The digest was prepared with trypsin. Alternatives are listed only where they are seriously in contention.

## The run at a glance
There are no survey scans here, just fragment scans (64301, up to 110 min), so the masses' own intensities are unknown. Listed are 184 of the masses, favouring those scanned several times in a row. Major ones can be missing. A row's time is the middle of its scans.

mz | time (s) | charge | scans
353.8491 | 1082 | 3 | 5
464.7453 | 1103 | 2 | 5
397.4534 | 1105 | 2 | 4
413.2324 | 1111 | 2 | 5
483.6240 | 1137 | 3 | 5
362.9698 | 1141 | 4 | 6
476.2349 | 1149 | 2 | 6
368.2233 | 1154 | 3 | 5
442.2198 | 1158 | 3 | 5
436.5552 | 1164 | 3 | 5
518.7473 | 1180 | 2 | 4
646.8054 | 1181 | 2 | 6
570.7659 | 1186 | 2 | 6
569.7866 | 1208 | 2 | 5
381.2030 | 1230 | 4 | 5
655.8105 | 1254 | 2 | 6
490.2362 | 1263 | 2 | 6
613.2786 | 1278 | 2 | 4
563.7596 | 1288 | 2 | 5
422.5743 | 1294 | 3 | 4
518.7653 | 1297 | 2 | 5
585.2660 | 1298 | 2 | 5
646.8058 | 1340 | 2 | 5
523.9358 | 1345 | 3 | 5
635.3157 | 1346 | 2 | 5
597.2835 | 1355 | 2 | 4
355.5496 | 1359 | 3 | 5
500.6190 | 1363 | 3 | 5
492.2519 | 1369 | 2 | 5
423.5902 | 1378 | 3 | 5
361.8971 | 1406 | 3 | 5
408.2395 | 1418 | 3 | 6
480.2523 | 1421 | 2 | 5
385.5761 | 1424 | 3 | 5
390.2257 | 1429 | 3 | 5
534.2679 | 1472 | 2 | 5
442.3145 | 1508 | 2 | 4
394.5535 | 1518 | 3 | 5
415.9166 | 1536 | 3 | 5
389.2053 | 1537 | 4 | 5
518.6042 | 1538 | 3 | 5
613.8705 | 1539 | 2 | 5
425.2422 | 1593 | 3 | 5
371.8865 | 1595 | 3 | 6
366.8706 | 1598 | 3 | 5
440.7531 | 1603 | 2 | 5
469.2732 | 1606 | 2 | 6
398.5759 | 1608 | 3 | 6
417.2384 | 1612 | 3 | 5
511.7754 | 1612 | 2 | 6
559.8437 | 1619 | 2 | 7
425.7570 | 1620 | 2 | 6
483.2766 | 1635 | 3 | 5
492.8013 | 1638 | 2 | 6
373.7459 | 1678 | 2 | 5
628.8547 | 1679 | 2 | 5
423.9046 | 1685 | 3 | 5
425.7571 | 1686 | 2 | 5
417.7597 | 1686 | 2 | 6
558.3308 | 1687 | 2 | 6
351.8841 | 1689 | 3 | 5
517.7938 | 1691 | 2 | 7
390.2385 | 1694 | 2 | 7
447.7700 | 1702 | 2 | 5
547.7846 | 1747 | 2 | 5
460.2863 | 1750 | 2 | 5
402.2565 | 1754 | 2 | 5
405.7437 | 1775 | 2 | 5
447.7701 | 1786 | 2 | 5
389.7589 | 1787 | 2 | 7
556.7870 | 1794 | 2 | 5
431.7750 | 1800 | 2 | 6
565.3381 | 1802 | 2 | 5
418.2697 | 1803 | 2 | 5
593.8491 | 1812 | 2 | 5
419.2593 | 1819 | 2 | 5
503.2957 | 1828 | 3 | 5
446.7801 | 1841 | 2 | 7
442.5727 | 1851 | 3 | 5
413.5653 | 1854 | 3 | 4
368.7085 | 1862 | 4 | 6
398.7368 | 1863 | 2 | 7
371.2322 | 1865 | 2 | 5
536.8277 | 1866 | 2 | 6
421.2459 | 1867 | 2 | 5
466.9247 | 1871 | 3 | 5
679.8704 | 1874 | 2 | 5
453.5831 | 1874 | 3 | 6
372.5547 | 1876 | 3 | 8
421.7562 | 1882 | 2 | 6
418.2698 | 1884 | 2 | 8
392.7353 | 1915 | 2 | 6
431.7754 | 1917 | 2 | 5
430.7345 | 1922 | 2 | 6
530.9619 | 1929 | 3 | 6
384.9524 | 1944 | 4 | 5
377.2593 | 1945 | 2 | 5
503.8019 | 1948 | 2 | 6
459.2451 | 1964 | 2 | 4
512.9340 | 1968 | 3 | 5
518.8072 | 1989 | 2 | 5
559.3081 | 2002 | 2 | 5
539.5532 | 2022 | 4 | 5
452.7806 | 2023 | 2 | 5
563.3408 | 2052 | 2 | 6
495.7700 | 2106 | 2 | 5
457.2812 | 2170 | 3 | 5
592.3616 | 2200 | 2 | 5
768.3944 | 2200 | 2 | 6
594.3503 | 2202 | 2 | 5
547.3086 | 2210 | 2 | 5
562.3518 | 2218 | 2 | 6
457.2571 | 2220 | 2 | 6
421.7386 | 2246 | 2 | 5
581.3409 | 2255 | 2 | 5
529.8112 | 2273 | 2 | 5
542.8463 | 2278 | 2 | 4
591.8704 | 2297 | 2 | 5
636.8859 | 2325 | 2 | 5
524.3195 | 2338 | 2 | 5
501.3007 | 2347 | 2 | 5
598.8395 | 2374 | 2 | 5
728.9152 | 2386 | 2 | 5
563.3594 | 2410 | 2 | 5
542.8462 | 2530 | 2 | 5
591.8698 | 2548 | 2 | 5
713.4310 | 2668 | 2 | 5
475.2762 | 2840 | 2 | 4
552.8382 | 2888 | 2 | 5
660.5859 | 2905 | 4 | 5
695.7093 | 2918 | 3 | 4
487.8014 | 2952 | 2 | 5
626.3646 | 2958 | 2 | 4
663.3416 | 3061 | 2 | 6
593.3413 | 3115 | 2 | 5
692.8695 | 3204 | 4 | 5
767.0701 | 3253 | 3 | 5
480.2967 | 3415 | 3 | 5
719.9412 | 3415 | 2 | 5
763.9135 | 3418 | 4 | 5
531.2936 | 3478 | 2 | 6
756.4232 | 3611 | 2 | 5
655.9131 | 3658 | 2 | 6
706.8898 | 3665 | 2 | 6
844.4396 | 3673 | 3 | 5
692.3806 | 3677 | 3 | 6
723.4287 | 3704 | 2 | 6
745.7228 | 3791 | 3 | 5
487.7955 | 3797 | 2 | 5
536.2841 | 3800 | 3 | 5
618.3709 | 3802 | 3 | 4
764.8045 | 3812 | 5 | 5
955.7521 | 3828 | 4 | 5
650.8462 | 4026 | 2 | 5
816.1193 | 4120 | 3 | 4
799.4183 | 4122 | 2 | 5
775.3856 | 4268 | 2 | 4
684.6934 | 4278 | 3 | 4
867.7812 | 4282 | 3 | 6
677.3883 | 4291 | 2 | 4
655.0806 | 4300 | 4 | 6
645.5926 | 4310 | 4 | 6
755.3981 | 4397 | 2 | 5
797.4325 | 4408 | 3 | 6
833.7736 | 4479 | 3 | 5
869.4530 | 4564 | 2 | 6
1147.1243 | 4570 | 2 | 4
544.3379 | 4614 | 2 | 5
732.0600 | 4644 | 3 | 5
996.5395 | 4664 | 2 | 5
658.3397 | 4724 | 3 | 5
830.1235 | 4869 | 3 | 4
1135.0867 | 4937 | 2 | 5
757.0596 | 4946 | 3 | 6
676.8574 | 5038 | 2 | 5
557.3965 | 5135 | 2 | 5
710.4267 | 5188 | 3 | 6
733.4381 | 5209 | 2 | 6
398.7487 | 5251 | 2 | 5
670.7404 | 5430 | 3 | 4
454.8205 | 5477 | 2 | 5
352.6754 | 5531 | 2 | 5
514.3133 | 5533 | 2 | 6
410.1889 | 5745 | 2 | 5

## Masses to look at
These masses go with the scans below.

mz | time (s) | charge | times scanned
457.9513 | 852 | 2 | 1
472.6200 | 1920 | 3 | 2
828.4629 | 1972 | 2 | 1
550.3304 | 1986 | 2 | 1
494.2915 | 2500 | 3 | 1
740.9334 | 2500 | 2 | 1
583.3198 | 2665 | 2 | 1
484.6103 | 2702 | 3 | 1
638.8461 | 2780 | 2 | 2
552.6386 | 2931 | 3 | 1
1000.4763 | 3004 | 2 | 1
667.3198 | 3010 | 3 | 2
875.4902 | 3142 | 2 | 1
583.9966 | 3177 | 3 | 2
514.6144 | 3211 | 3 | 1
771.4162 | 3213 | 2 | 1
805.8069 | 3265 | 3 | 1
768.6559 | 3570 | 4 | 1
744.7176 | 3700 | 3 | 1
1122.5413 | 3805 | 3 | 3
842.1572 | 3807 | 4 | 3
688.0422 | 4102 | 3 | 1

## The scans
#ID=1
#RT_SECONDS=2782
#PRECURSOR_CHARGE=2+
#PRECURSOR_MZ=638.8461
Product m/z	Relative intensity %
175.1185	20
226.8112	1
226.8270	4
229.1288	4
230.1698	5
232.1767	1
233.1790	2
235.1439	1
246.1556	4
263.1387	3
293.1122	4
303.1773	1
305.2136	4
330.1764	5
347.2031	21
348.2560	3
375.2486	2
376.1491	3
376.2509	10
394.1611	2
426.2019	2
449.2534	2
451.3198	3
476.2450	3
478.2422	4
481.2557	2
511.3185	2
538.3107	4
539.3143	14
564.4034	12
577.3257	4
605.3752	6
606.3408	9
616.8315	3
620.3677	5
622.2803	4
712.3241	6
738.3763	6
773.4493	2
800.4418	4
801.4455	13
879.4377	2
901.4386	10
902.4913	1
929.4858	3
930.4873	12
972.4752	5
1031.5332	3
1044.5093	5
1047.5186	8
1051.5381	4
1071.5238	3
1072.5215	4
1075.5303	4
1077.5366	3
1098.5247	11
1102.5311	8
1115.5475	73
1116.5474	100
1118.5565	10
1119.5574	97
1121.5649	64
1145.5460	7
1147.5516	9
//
Ranked matches: {"(+304.21)-AYVYETAR": "99%"}
Peak labels: 175.1185 y1+, 229.1288 y2-NH3+, 246.1556 y2+, 305.2136 tag ion, 330.1764 y3-NH3+, 347.2031 y3+, 348.2560 a1+, 376.1491 int YET-H2O, 376.2509 b1+, 394.1611 int YET, 426.2019 int YVY, 476.2450 y4+, 511.3185 a2+, 539.3143 b2+, 620.3677 b3-H2O+, 622.2803 y5-NH3+, 738.3763 y6+, 773.4493 a4+, 801.4455 b4+, 901.4386 y7+, 902.4913 a5+, 930.4873 b5+, 1031.5332 b6+

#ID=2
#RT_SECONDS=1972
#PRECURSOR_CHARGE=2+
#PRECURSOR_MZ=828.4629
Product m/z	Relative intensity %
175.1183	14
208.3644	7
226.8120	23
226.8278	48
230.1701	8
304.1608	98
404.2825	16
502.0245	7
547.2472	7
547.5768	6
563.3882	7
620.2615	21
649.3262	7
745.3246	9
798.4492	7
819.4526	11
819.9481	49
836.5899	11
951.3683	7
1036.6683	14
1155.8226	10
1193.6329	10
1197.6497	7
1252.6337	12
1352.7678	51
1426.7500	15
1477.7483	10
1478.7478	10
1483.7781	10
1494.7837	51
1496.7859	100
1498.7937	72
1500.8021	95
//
Ranked matches: {"(+304.21)-VK(+304.21)AEGGSDER": "99%"}
Peak labels: 175.1183 y1+, 304.1608 y2+, 404.2825 b1+, 620.2615 y6+, 819.4526 prec-H2O++, 819.9481 prec-NH3++, 836.5899 b2+, 1036.6683 b4+, 1252.6337 y9+, 1352.7678 b8+

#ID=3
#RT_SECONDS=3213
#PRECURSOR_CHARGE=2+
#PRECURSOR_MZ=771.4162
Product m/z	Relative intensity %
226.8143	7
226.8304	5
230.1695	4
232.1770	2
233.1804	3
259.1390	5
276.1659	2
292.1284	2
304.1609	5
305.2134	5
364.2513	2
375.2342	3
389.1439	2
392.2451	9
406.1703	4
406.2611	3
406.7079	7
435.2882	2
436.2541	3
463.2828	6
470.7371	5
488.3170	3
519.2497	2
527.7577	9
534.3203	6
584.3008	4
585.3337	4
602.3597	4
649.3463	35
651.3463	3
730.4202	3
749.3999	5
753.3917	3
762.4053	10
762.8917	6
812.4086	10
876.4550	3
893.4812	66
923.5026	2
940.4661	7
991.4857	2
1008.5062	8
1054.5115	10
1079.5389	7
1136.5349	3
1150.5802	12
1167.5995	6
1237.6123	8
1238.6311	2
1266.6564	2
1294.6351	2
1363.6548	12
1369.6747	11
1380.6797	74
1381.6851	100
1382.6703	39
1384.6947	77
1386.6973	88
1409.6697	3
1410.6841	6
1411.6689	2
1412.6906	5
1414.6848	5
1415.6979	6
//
Ranked matches: {"(+304.21)-SAADYQNLVTR": "99%"}
Peak labels: 259.1390 y2-NH3+, 276.1659 y2+, 305.2134 tag ion, 364.2513 a1+, 375.2342 y3+, 392.2451 b1+, 406.1703 int YQN, 435.2882 a2+, 463.2828 b2+, 488.3170 y4+, 534.3203 b3+, 585.3337 y5-NH3+, 602.3597 y5+, 649.3463 b4+, 730.4202 y6+, 762.4053 prec-H2O++, 812.4086 b5+, 876.4550 y7-NH3+, 893.4812 y7+, 940.4661 b6+, 991.4857 y8-NH3+, 1008.5062 y8+, 1054.5115 b7+, 1079.5389 y9+, 1150.5802 y10+, 1167.5995 b8+, 1266.6564 b9+

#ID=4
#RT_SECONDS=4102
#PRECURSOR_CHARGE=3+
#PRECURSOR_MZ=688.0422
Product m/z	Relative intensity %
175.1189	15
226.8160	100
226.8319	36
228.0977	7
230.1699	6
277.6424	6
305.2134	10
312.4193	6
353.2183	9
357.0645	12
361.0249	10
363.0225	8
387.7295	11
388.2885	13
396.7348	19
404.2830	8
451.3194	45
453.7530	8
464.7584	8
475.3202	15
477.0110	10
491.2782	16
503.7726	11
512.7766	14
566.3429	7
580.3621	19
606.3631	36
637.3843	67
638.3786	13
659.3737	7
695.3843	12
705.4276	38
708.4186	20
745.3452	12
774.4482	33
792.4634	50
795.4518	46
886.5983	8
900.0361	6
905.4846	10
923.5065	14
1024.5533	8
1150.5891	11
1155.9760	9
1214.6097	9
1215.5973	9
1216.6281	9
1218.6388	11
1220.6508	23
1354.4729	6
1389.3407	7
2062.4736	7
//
Ranked matches: {"(+304.21)-VAMVSMTGSVSAGEK(+304.21)": "99%"}
Peak labels: 305.2134 tag ion, 404.2830 b1+, 451.3194 y1+, 475.3202 b2+, 491.2782 y7++, 580.3621 y2+, 606.3631 b3+, 637.3843 y3+, 705.4276 b4+, 708.4186 y4+, 774.4482 b5-H2O+, 792.4634 b5+, 795.4518 y5+, 905.4846 b6-H2O+, 923.5065 b6+, 1024.5533 b7+, 1150.5891 b9-H2O+

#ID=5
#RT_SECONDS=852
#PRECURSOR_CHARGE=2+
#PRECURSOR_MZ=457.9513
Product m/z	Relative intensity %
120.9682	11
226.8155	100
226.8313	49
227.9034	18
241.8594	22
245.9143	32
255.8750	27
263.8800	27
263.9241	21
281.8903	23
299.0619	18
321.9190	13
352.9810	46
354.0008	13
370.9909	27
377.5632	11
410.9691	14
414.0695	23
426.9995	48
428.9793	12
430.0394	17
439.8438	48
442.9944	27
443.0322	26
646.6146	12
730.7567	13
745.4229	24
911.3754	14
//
Ranked matches: not identified

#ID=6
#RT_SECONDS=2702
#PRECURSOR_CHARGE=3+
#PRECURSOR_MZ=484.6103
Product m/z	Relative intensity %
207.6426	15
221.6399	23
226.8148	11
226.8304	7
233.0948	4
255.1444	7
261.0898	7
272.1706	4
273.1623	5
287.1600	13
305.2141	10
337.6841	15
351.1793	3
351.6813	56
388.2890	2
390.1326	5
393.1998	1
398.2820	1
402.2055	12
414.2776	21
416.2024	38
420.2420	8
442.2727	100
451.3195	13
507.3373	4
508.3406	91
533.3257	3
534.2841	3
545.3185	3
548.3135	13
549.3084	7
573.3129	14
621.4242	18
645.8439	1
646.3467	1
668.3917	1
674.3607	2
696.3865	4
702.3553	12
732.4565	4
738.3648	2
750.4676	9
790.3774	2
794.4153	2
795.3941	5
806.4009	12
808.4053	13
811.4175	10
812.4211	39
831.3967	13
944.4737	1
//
Ranked matches: {"(+304.21)-HMEEIGK(+304.21)": "99%"}
Peak labels: 221.6399 b1++, 233.0948 int ME-CO, 261.0898 int ME, 287.1600 b2++, 305.2141 tag ion, 351.6813 b3++, 390.1326 int MEE, 414.2776 a1+, 416.2024 b4++, 442.2727 b1+, 451.3195 y1+, 508.3406 y2+, 545.3185 a2+, 573.3129 b2+, 621.4242 y3+, 674.3607 a3+, 702.3553 b3+, 732.4565 y4-H2O+, 750.4676 y4+, 831.3967 b4+, 944.4737 b5+

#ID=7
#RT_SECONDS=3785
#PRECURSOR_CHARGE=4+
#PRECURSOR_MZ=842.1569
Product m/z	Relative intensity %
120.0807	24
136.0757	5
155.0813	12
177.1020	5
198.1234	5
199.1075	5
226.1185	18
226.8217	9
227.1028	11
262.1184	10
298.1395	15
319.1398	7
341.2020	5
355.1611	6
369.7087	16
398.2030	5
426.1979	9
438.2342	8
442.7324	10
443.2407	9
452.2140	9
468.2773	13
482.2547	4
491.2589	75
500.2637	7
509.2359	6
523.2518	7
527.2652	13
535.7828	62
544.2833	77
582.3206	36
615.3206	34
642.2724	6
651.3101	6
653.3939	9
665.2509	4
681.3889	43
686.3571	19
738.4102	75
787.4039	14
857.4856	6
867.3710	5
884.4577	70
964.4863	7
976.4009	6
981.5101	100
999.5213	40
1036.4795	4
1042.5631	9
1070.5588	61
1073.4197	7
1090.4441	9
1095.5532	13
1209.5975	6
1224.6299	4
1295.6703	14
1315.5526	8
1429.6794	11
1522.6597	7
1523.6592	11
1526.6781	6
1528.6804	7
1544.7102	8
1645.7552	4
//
Ranked matches: {"(+304.21)-YNVGFNAPGAPEAGATN(+0.98)GYNNPPTAAPGNTR": "95%"}
Peak labels: 120.0807 immonium F, 136.0757 immonium Y, 155.0813 int PG, 199.1075 int PT, 226.1185 int APG, 227.1028 int PE, 262.1184 int FN, 298.1395 int APE, 319.1398 int GFN, 355.1611 int GAPE, 426.1979 int PEAGA, 438.2342 int PPTAA, 442.7324 y9++, 452.2140 int PGAPE, 468.2773 b1+, 482.2547 y10-H2O++, 491.2589 y10++, 523.2518 int PGAPEA, 544.2833 y5+, 582.3206 b2+, 615.3206 y6+, 653.3939 a3+, 681.3889 b3+, 686.3571 y7+, 738.4102 b4+, 787.4039 y8+, 884.4577 y9+, 964.4863 y10-NH3+, 981.5101 y10+, 999.5213 b6+, 1042.5631 a7+, 1070.5588 b7+, 1095.5532 y11+, 1209.5975 y12+, 1224.6299 b9+, 1295.6703 b10+, 1429.6794 y14+, 1544.7102 y15+, 1645.7552 y16+

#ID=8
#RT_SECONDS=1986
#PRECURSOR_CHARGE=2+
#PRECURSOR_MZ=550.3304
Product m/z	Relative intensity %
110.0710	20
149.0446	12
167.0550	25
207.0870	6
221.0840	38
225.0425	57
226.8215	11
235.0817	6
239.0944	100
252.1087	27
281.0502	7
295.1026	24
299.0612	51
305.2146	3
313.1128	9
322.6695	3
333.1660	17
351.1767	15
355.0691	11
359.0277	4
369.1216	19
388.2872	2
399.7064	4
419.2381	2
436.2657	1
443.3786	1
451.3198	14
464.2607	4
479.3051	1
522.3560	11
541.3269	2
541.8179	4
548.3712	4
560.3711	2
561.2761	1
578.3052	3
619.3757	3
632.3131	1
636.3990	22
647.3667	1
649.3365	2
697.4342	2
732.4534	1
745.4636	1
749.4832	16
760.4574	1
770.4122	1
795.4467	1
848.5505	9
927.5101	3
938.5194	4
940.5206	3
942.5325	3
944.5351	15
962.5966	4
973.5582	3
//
Ranked matches: {"HNVLNAK(+304.21)": "99%"}
Peak labels: 110.0710 immonium H, 235.0817 b2-NH3+, 252.1087 b2+, 305.2146 tag ion, 333.1660 b3-H2O+, 351.1767 b3+, 436.2657 a4+, 451.3198 y1+, 464.2607 b4+, 522.3560 y2+, 541.3269 prec-H2O++, 541.8179 prec-NH3++, 561.2761 b5-NH3+, 578.3052 b5+, 619.3757 y3-NH3+, 632.3131 b6-NH3+, 636.3990 y3+, 649.3365 b6+, 732.4534 y4-NH3+, 749.4832 y4+, 848.5505 y5+, 962.5966 y6+

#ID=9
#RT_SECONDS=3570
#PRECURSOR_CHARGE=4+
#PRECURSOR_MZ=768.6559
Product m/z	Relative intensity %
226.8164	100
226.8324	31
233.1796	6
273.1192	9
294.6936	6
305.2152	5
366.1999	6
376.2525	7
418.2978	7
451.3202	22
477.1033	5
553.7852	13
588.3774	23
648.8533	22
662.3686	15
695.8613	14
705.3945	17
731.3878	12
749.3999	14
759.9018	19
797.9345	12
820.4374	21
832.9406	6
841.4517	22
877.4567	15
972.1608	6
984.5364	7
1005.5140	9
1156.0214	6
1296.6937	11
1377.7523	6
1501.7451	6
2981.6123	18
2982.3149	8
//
Ranked matches: {"(+304.21)-IEDSAGQTGNISNAIGSVNDVHHK(+304.21)": "99%"}
Peak labels: 273.1192 int TGN, 294.6936 y2++, 305.2152 tag ion, 418.2978 b1+, 451.3202 y1+, 588.3774 y2+, 648.8533 y9++, 662.3686 b3+, 705.3945 y10++, 731.3878 b4-H2O+, 749.3999 b4+, 797.9345 y12++, 820.4374 b5+, 832.9406 y13-NH3++, 841.4517 y13++, 877.4567 b6+, 1005.5140 b7+, 1296.6937 y9+

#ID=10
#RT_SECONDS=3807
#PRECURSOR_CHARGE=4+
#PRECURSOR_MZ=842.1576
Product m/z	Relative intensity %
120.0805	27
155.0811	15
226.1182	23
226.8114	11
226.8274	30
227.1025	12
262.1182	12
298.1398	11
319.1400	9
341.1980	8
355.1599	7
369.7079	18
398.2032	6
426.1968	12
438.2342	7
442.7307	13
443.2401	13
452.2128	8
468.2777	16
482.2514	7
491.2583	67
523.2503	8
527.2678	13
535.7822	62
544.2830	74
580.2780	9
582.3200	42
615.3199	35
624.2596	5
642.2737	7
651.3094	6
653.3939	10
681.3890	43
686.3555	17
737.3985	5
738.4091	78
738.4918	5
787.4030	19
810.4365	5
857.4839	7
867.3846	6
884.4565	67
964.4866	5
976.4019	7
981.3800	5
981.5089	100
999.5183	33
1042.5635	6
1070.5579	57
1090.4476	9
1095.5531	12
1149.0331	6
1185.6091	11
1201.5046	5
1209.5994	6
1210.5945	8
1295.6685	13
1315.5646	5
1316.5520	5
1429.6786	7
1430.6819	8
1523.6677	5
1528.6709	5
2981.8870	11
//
The same precursor as scan 7 and at about the same time. The peaks in common include that scan's y8+, y9+, y9++, y10+, y10++, y11+, y12+ and y14+.
Ranked matches: {"(+304.21)-YNVGFNAPGAPEAGATN(+0.98)GYNNPPTAAPGNTR": "95%"}
Peak labels: 120.0805 immonium F, 155.0811 int PG, 226.1182 int APG, 227.1025 int PE, 262.1182 int FN, 298.1398 int APE, 319.1400 int GFN, 355.1599 int GAPE, 426.1968 int PEAGA, 438.2342 int PPTAA, 442.7307 y9++, 452.2128 int PGAPE, 468.2777 b1+, 482.2514 y10-H2O++, 491.2583 y10++, 523.2503 int PGAPEA, 544.2830 y5+, 582.3200 b2+, 615.3199 y6+, 653.3939 a3+, 681.3890 b3+, 686.3555 y7+, 738.4091 b4+, 787.4030 y8+, 884.4565 y9+, 964.4866 y10-NH3+, 981.5089 y10+, 999.5183 b6+, 1042.5635 a7+, 1070.5579 b7+, 1095.5531 y11+, 1209.5994 y12+, 1210.5945 y12+ isotope, 1295.6685 b10+, 1429.6786 y14+, 1430.6819 y14+ isotope

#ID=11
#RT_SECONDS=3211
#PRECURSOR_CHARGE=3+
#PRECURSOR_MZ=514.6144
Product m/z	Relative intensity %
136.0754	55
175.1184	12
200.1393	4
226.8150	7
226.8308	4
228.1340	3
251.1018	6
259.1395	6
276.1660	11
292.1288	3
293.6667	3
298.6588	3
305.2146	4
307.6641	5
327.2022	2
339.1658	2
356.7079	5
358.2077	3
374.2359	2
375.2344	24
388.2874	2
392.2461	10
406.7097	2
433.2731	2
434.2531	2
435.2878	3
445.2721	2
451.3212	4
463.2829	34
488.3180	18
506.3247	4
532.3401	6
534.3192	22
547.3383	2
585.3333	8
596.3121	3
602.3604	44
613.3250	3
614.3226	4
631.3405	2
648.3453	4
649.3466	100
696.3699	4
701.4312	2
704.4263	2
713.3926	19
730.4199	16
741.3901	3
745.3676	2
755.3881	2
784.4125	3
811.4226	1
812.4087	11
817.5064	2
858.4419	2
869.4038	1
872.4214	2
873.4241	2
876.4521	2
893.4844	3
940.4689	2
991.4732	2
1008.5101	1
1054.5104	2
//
Same neutral mass as scan 3, at another charge and at about the same time. Shared peaks include that scan's b7+, y2+, y3+, y4+, y5+, y6+, y7+ and y8+.
Ranked matches: {"(+304.21)-SAADYQNLVTR": "99%"}
Peak labels: 136.0754 immonium Y, 175.1184 y1+, 200.1393 int NL-CO, 228.1340 int NL, 259.1395 y2-NH3+, 276.1660 y2+, 292.1288 int YQ, 305.2146 tag ion, 327.2022 int NLV, 356.7079 y6-H2O++, 358.2077 y3-NH3+, 375.2344 y3+, 392.2461 b1+, 435.2878 a2+, 445.2721 b2-H2O+, 463.2829 b2+, 488.3180 y4+, 506.3247 a3+, 534.3192 b3+, 585.3333 y5-NH3+, 602.3604 y5+, 631.3405 b4-H2O+, 649.3466 b4+, 713.3926 y6-NH3+, 730.4199 y6+, 784.4125 a5+, 812.4087 b5+, 876.4521 y7-NH3+, 893.4844 y7+, 940.4689 b6+, 991.4732 y8-NH3+, 1008.5101 y8+, 1054.5104 b7+

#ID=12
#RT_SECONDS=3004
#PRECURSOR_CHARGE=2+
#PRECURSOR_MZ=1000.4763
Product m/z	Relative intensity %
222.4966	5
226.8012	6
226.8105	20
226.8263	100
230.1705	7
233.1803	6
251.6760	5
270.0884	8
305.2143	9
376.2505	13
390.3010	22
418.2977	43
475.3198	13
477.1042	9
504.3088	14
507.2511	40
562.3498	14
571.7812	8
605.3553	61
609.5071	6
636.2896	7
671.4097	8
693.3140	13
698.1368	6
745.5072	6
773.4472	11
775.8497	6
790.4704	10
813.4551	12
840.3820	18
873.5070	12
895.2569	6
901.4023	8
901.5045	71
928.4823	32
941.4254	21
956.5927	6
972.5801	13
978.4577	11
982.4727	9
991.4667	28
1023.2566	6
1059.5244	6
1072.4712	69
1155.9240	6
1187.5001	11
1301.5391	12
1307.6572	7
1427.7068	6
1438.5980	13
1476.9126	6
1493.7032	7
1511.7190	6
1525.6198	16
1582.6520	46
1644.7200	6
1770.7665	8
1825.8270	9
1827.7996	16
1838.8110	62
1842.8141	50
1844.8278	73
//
Ranked matches: {"(+304.21)-LGSHNDMTFGEGTSSR": "99%"}
Peak labels: 305.2143 tag ion, 390.3010 a1+, 418.2977 b1+, 475.3198 b2+, 507.2511 y5+, 562.3498 b3+, 571.7812 b8-H2O++, 636.2896 y6+, 693.3140 y7+, 813.4551 b5+, 840.3820 y8+, 928.4823 b6+, 941.4254 y9+, 991.4667 prec-H2O++, 1059.5244 b7+, 1072.4712 y10+, 1187.5001 y11+, 1301.5391 y12+, 1438.5980 y13+, 1493.7032 b11+, 1525.6198 y14+, 1582.6520 y15+, 1825.8270 b15+

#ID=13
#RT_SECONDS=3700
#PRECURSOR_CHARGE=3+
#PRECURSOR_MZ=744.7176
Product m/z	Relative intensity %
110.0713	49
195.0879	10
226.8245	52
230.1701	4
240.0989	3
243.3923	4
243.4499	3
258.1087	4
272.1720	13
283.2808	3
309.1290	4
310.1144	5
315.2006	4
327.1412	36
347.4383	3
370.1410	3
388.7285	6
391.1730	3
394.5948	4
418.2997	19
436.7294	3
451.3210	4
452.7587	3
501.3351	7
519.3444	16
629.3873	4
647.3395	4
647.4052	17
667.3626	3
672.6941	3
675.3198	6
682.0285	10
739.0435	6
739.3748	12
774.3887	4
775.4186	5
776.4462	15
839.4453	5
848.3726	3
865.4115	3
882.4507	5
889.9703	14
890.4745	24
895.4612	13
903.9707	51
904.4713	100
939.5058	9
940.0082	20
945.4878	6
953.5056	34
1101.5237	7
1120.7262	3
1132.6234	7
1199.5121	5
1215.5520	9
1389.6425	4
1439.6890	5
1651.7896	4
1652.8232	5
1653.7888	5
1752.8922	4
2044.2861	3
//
Ranked matches: {"(+304.21)-LTQEQLDNFRQEVHGN": "99%"}
Peak labels: 110.0713 immonium H, 195.0879 int HG, 240.0989 int QE-H2O, 258.1087 int QE, 309.1290 y3-H2O+, 310.1144 y3-NH3+, 327.1412 y3+, 418.2997 b1+, 501.3351 b2-H2O+, 519.3444 b2+, 629.3873 b3-H2O+, 647.4052 b3+, 739.0435 prec-NH3+++, 739.3748 prec-NH3+++ isotope, 775.4186 b10++, 776.4462 b4+, 839.4453 b11++, 895.4612 b12-NH3++, 903.9707 b12++, 904.4713 b12++ isotope, 953.5056 b13++, 1132.6234 b7+, 1215.5520 y10+

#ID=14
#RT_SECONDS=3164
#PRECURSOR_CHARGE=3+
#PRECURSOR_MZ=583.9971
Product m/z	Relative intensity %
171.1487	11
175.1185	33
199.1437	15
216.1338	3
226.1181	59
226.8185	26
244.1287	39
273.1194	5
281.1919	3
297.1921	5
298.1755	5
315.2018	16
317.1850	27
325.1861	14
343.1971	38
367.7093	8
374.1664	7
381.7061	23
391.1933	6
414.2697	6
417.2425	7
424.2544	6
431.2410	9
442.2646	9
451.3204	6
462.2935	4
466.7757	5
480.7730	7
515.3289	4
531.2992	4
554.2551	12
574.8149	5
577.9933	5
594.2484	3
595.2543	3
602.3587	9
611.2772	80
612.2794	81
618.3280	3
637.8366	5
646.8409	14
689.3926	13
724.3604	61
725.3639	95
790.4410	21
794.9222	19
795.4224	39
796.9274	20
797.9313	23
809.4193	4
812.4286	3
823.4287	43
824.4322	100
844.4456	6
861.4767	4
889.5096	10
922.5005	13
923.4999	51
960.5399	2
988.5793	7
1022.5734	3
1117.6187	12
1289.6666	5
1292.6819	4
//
Ranked matches: {"(+304.21)-RGDEVVTSSGILGR": "99%"}
Peak labels: 175.1185 y1+, 317.1850 b3++, 381.7061 b4++, 431.2410 b5++, 480.7730 b6++, 515.3289 y5+, 531.2992 b7++, 574.8149 b8++, 577.9933 prec-H2O+++, 602.3587 y6+, 618.3280 b9++, 637.8366 b10-H2O++, 646.8409 b10++, 689.3926 y7+, 790.4410 y8+, 844.4456 b5-NH3+, 861.4767 b5+, 889.5096 y9+, 960.5399 b6+, 988.5793 y10+, 1117.6187 y11+, 1289.6666 y13+, 1292.6819 b10+

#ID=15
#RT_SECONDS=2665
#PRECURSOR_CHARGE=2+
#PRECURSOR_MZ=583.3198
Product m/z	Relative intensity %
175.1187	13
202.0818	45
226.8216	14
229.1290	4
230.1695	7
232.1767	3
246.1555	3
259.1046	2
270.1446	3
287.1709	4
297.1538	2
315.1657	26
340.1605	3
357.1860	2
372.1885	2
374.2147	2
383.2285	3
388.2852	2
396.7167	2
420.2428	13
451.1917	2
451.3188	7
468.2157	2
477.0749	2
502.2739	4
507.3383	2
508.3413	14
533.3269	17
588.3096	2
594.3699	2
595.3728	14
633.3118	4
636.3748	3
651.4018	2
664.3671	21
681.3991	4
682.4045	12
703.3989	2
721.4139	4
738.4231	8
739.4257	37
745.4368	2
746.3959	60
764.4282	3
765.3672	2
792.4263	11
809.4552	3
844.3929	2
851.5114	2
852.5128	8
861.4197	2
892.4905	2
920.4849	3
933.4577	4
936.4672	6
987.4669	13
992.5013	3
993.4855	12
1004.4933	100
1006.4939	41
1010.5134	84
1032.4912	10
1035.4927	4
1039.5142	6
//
Ranked matches: {"(+304.21)-DLMQQAR": "99%"}
Peak labels: 175.1187 y1+, 229.1290 y2-NH3+, 246.1555 y2+, 357.1860 y3-NH3+, 374.2147 y3+, 420.2428 b1+, 502.2739 y4+, 533.3269 b2+, 633.3118 y5+, 636.3748 a3+, 664.3671 b3+, 746.3959 y6+, 764.4282 a4+, 792.4263 b4+, 892.4905 a5+, 920.4849 b5+

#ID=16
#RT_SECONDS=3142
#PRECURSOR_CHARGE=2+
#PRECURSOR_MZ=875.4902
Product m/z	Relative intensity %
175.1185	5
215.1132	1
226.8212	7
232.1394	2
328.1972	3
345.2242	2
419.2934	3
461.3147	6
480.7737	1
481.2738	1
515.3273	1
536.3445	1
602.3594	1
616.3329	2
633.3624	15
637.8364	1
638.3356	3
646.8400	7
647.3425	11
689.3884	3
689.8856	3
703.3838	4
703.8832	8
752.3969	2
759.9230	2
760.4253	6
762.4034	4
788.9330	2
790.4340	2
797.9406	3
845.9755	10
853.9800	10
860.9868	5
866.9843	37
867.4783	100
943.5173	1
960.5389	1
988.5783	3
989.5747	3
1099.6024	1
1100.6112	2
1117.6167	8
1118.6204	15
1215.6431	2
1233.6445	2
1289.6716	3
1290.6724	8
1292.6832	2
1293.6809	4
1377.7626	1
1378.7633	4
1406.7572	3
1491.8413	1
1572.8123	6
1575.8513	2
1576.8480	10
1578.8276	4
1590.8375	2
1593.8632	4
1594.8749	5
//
Same neutral mass as scan 14, in a different charge state and at about the same time. Shared peaks include scan 14's y1+, y5+, y6+, y7+, y8+, y10+, y11+ and y13+.
Ranked matches: {"(+304.21)-RGDEVVTSSGILGR": "99%"}
Peak labels: 175.1185 y1+, 215.1132 y2-NH3+, 232.1394 y2+, 328.1972 y3-NH3+, 345.2242 y3+, 461.3147 b1+, 515.3273 y5+, 602.3594 y6+, 616.3329 b3-NH3+, 633.3624 b3+, 637.8364 b10-H2O++, 646.8400 b10++, 689.3884 y7+, 703.3838 b11++, 759.9230 b12++, 762.4034 b4+, 790.4340 y8+, 866.9843 prec-NH3++, 943.5173 b6-NH3+, 960.5389 b6+, 988.5783 y10+, 989.5747 y10+ isotope, 1099.6024 y11-H2O+, 1117.6167 y11+, 1289.6716 y13+, 1292.6832 b10+, 1575.8513 b13+

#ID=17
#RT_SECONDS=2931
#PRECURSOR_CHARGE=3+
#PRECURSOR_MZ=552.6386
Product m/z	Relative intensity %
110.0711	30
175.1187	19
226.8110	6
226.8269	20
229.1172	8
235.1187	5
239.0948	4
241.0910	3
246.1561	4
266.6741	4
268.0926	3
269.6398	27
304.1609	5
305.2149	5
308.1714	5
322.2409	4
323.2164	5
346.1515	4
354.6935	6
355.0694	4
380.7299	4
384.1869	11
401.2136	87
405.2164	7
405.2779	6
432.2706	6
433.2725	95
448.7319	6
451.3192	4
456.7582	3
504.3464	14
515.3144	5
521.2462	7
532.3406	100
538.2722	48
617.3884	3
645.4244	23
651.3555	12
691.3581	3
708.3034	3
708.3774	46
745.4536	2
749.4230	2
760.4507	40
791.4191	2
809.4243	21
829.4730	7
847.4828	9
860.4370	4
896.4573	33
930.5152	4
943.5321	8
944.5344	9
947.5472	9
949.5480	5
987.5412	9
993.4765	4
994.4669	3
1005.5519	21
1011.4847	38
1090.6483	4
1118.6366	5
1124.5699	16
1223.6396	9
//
Ranked matches: {"(+304.21)-QVLDSTGIHPER": "99%"}
Peak labels: 110.0711 immonium H, 175.1187 y1+, 229.1172 int LD, 235.1187 int HP, 269.6398 y4++, 304.1609 y2+, 305.2149 tag ion, 308.1714 int GIH, 354.6935 y6++, 384.1869 y3-NH3+, 401.2136 y3+, 405.2164 y7++, 405.2779 a1+, 433.2725 b1+, 448.7319 y8++, 504.3464 a2+, 515.3144 b2-NH3+, 521.2462 y4-NH3+, 532.3406 b2+, 538.2722 y4+, 645.4244 b3+, 651.3555 y5+, 708.3774 y6+, 760.4507 b4+, 791.4191 y7-H2O+, 809.4243 y7+, 829.4730 b5-H2O+, 847.4828 b5+, 896.4573 y8+, 930.5152 b6-H2O+, 987.5412 b7-H2O+, 993.4765 y9-H2O+, 1005.5519 b7+, 1011.4847 y9+, 1090.6483 a8+, 1118.6366 b8+, 1124.5699 y10+, 1223.6396 y11+

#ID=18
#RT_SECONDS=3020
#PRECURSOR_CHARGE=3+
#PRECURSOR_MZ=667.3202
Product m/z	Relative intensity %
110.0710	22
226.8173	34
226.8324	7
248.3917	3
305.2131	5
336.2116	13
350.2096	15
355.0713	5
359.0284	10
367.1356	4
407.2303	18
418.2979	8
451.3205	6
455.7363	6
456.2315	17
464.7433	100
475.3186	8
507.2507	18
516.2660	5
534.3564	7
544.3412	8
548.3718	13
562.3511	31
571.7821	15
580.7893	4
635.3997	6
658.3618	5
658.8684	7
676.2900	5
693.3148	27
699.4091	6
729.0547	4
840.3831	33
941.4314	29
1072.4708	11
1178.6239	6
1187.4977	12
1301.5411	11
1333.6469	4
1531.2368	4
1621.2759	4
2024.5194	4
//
Same neutral mass as scan 12, in a different charge state and at about the same time. The peaks in common include that scan's b3+, y5+, y7+, y8+, y9+, y10+, y11+ and y12+.
Ranked matches: {"(+304.21)-LGSHNDMTFGEGTSSR": "99%"}
Peak labels: 110.0710 immonium H, 305.2131 tag ion, 350.2096 b4++, 367.1356 int HND, 407.2303 b5++, 418.2979 b1+, 455.7363 b6-H2O++, 456.2315 b6-NH3++, 464.7433 b6++, 475.3186 b2+, 507.2507 y5+, 534.3564 a3+, 544.3412 b3-H2O+, 562.3511 b3+, 571.7821 b8-H2O++, 580.7893 b8++, 676.2900 y7-NH3+, 693.3148 y7+, 699.4091 b4+, 840.3831 y8+, 941.4314 y9+, 1072.4708 y10+, 1187.4977 y11+, 1301.5411 y12+

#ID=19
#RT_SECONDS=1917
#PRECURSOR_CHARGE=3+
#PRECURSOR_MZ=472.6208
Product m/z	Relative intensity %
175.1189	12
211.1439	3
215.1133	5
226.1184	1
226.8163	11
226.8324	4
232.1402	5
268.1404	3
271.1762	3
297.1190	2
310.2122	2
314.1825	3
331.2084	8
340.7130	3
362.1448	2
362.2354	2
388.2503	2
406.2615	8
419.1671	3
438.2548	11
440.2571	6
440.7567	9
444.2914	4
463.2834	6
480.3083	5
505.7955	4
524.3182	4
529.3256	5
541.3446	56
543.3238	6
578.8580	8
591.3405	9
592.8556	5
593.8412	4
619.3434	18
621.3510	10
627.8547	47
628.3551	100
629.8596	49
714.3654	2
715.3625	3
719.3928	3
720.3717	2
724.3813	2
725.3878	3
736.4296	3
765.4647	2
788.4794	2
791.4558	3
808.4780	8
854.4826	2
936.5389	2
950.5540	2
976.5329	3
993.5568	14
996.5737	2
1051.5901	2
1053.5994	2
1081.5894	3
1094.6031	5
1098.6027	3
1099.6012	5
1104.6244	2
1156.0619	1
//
Ranked matches: {"(+304.21)-TGQQRPLVGR": "90%"}
Peak labels: 175.1189 y1+, 215.1133 y2-NH3+, 232.1402 y2+, 271.1762 y5++, 310.2122 int PLV, 314.1825 y3-NH3+, 331.2084 y3+, 340.7130 y6-NH3++, 406.2615 b1+, 438.2548 b5++, 444.2914 y4+, 463.2834 b2+, 505.7955 y9++, 524.3182 y5-NH3+, 541.3446 y5+, 543.3238 b7++, 591.3405 b3+, 592.8556 b8++, 719.3928 b4+, 808.4780 y7-NH3+, 936.5389 y8-NH3+, 993.5568 y9-NH3+

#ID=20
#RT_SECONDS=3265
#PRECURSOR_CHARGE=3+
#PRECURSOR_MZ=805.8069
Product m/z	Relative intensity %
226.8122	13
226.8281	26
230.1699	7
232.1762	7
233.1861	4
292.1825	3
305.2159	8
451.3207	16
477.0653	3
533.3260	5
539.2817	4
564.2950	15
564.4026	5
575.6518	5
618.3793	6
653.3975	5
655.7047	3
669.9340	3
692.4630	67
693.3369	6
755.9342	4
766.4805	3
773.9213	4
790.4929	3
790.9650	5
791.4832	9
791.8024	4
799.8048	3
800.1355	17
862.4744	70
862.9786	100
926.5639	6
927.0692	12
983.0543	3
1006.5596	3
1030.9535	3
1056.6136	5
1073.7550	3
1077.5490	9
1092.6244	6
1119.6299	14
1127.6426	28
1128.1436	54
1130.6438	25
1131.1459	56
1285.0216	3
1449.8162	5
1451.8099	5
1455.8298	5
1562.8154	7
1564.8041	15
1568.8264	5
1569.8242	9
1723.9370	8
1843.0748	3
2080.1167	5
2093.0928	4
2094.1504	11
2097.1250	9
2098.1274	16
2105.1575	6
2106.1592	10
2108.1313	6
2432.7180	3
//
Ranked matches: {"(+304.21)-GSDELRDK(+304.21)VN(+0.98)GALK(+304.21)": "65%"}
Peak labels: 305.2159 tag ion, 451.3207 y1+, 539.2817 b7++, 564.2950 b3+, 564.4026 y2+, 669.9340 y7++, 692.4630 y4+, 693.3369 b4+, 799.8048 prec-H2O+++, 800.1355 prec-NH3+++, 862.4744 b10++, 862.9786 b10++ isotope, 926.5639 y11++, 927.0692 y11++ isotope, 983.0543 b13++, 1077.5490 b7+, 1723.9370 b10+

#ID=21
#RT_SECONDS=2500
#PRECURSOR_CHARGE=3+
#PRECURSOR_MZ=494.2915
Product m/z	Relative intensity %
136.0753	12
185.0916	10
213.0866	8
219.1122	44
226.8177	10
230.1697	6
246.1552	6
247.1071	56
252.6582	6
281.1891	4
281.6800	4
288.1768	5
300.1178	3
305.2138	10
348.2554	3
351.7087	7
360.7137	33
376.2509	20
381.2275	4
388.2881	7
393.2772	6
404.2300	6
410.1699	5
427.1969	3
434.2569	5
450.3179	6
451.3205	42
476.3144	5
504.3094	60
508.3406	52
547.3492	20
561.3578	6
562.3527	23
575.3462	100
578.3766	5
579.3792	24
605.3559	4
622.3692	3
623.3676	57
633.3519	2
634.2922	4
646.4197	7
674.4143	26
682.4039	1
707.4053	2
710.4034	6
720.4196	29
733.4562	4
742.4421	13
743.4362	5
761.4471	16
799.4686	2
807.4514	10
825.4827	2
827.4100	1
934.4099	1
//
Ranked matches: {"(+304.21)-AQAVSPDGK(+304.21)": "99%"}
Peak labels: 185.0916 int SP, 213.0866 int PD, 300.1178 int SPD, 305.2138 tag ion, 348.2554 a1+, 351.7087 y4-H2O++, 360.7137 y4++, 376.2509 b1+, 404.2300 y5++, 451.3205 y1+, 476.3144 a2+, 504.3094 b2+, 508.3406 y2+, 547.3492 a3+, 575.3462 b3+, 605.3559 y3-H2O+, 623.3676 y3+, 646.4197 a4+, 674.4143 b4+, 720.4196 y4+, 733.4562 a5+, 743.4362 b5-H2O+, 761.4471 b5+, 807.4514 y5+

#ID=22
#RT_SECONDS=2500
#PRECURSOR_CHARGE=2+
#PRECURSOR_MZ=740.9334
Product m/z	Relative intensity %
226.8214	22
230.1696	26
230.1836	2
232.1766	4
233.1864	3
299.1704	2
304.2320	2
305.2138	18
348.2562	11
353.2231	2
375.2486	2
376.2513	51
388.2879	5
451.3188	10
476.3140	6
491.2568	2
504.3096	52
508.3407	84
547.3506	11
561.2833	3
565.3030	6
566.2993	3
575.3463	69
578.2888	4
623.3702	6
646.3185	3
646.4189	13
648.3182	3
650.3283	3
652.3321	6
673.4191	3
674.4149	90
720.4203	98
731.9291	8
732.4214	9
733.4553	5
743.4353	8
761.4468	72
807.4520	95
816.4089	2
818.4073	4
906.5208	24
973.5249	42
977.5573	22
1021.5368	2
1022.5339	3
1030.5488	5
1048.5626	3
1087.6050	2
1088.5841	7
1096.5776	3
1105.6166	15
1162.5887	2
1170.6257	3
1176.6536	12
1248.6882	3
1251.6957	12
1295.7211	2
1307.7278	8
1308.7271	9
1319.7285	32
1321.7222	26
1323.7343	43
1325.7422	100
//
Same neutral mass as scan 21, at another charge and at about the same time. Shared peaks include that scan's b3+, b4+, b5+, y1+, y2+, y3+, y4+ and y5+.
Ranked matches: {"(+304.21)-AQAVSPDGK(+304.21)": "99%"}
Peak labels: 299.1704 int QAV, 305.2138 tag ion, 348.2562 a1+, 376.2513 b1+, 451.3188 y1+, 476.3140 a2+, 504.3096 b2+, 508.3407 y2+, 547.3506 a3+, 575.3463 b3+, 623.3702 y3+, 646.4189 a4+, 674.4149 b4+, 720.4203 y4+, 731.9291 prec-H2O++, 732.4214 prec-NH3++, 733.4553 a5+, 743.4353 b5-H2O+, 761.4468 b5+, 807.4520 y5+, 906.5208 y6+, 973.5249 b7+, 977.5573 y7+, 1030.5488 b8+, 1087.6050 y8-H2O+, 1088.5841 y8-NH3+, 1105.6166 y8+

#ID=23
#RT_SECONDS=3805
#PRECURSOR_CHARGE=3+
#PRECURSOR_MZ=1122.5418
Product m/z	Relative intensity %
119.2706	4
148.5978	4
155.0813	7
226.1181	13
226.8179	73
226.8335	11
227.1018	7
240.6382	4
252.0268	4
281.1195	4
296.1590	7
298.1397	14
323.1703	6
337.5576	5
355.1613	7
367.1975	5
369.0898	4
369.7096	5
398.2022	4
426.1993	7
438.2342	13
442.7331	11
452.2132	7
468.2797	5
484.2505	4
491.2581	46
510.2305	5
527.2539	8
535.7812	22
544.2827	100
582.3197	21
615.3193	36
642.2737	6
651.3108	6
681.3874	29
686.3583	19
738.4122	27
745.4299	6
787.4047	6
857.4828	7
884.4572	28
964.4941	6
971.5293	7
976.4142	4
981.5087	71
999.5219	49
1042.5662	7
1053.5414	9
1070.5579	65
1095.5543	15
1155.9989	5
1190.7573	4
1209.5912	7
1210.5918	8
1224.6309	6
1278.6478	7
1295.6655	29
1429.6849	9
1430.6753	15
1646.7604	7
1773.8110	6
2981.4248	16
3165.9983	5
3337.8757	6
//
Same neutral mass as scan 10, at another charge and at about the same time. The peaks in common include that scan's y8+, y9+, y9++, y10+, y10++, y11+, y12+ and y14+.
Ranked matches: {"(+304.21)-YNVGFNAPGAPEAGATN(+0.98)GYNNPPTAAPGNTR": "85%", "(+304.21)-YNVGFNAPGAPEAGATNGYN(+0.98)NPPTAAPGNTR": "10%"}
Peak labels (top candidate): 155.0813 int PG, 226.1181 int APG, 227.1018 int PE, 296.1590 int PPT, 298.1397 int APE, 323.1703 int PGAP, 355.1613 int GAPE, 367.1975 int PPTA, 426.1993 int PEAGA, 438.2342 int PPTAA, 442.7331 y9++, 452.2132 int PGAPE, 468.2797 b1+, 491.2581 y10++, 527.2539 y5-NH3+, 544.2827 y5+, 582.3197 b2+, 615.3193 y6+, 681.3874 b3+, 686.3583 y7+, 738.4122 b4+, 787.4047 y8+, 884.4572 y9+, 971.5293 a6+, 981.5087 y10+, 999.5219 b6+, 1042.5662 a7+, 1070.5579 b7+, 1095.5543 y11+, 1209.5912 y12+, 1210.5918 y12+ isotope, 1224.6309 b9+, 1278.6478 b10-NH3+, 1295.6655 b10+, 1429.6849 y14+, 1773.8110 y18+

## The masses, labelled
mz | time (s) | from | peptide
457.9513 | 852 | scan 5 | unlabelled
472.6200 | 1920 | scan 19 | (+304.21)-TGQQRPLVGR
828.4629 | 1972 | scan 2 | (+304.21)-VK(+304.21)AEGGSDER
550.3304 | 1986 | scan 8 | HNVLNAK(+304.21)
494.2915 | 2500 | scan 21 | (+304.21)-AQAVSPDGK(+304.21)
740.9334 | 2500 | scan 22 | (+304.21)-AQAVSPDGK(+304.21)
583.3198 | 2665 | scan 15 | (+304.21)-DLMQQAR
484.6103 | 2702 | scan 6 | (+304.21)-HMEEIGK(+304.21)
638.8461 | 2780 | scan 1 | (+304.21)-AYVYETAR
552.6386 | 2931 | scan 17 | (+304.21)-QVLDSTGIHPER
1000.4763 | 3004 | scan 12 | (+304.21)-LGSHNDMTFGEGTSSR
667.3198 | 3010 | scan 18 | (+304.21)-LGSHNDMTFGEGTSSR
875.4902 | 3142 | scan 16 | (+304.21)-RGDEVVTSSGILGR
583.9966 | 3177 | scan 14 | (+304.21)-RGDEVVTSSGILGR
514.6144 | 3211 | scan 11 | (+304.21)-SAADYQNLVTR
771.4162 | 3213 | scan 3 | (+304.21)-SAADYQNLVTR
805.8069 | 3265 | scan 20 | (+304.21)-GSDELRDK(+304.21)VN(+0.98)GALK(+304.21) (uncertain)
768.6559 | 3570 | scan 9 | (+304.21)-IEDSAGQTGNISNAIGSVNDVHHK(+304.21)
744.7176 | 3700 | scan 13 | (+304.21)-LTQEQLDNFRQEVHGN
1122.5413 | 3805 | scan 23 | (+304.21)-YNVGFNAPGAPEAGATN(+0.98)GYNNPPTAAPGNTR (site uncertain)
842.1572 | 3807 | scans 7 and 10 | (+304.21)-YNVGFNAPGAPEAGATN(+0.98)GYNNPPTAAPGNTR
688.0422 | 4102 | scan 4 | (+304.21)-VAMVSMTGSVSAGEK(+304.21)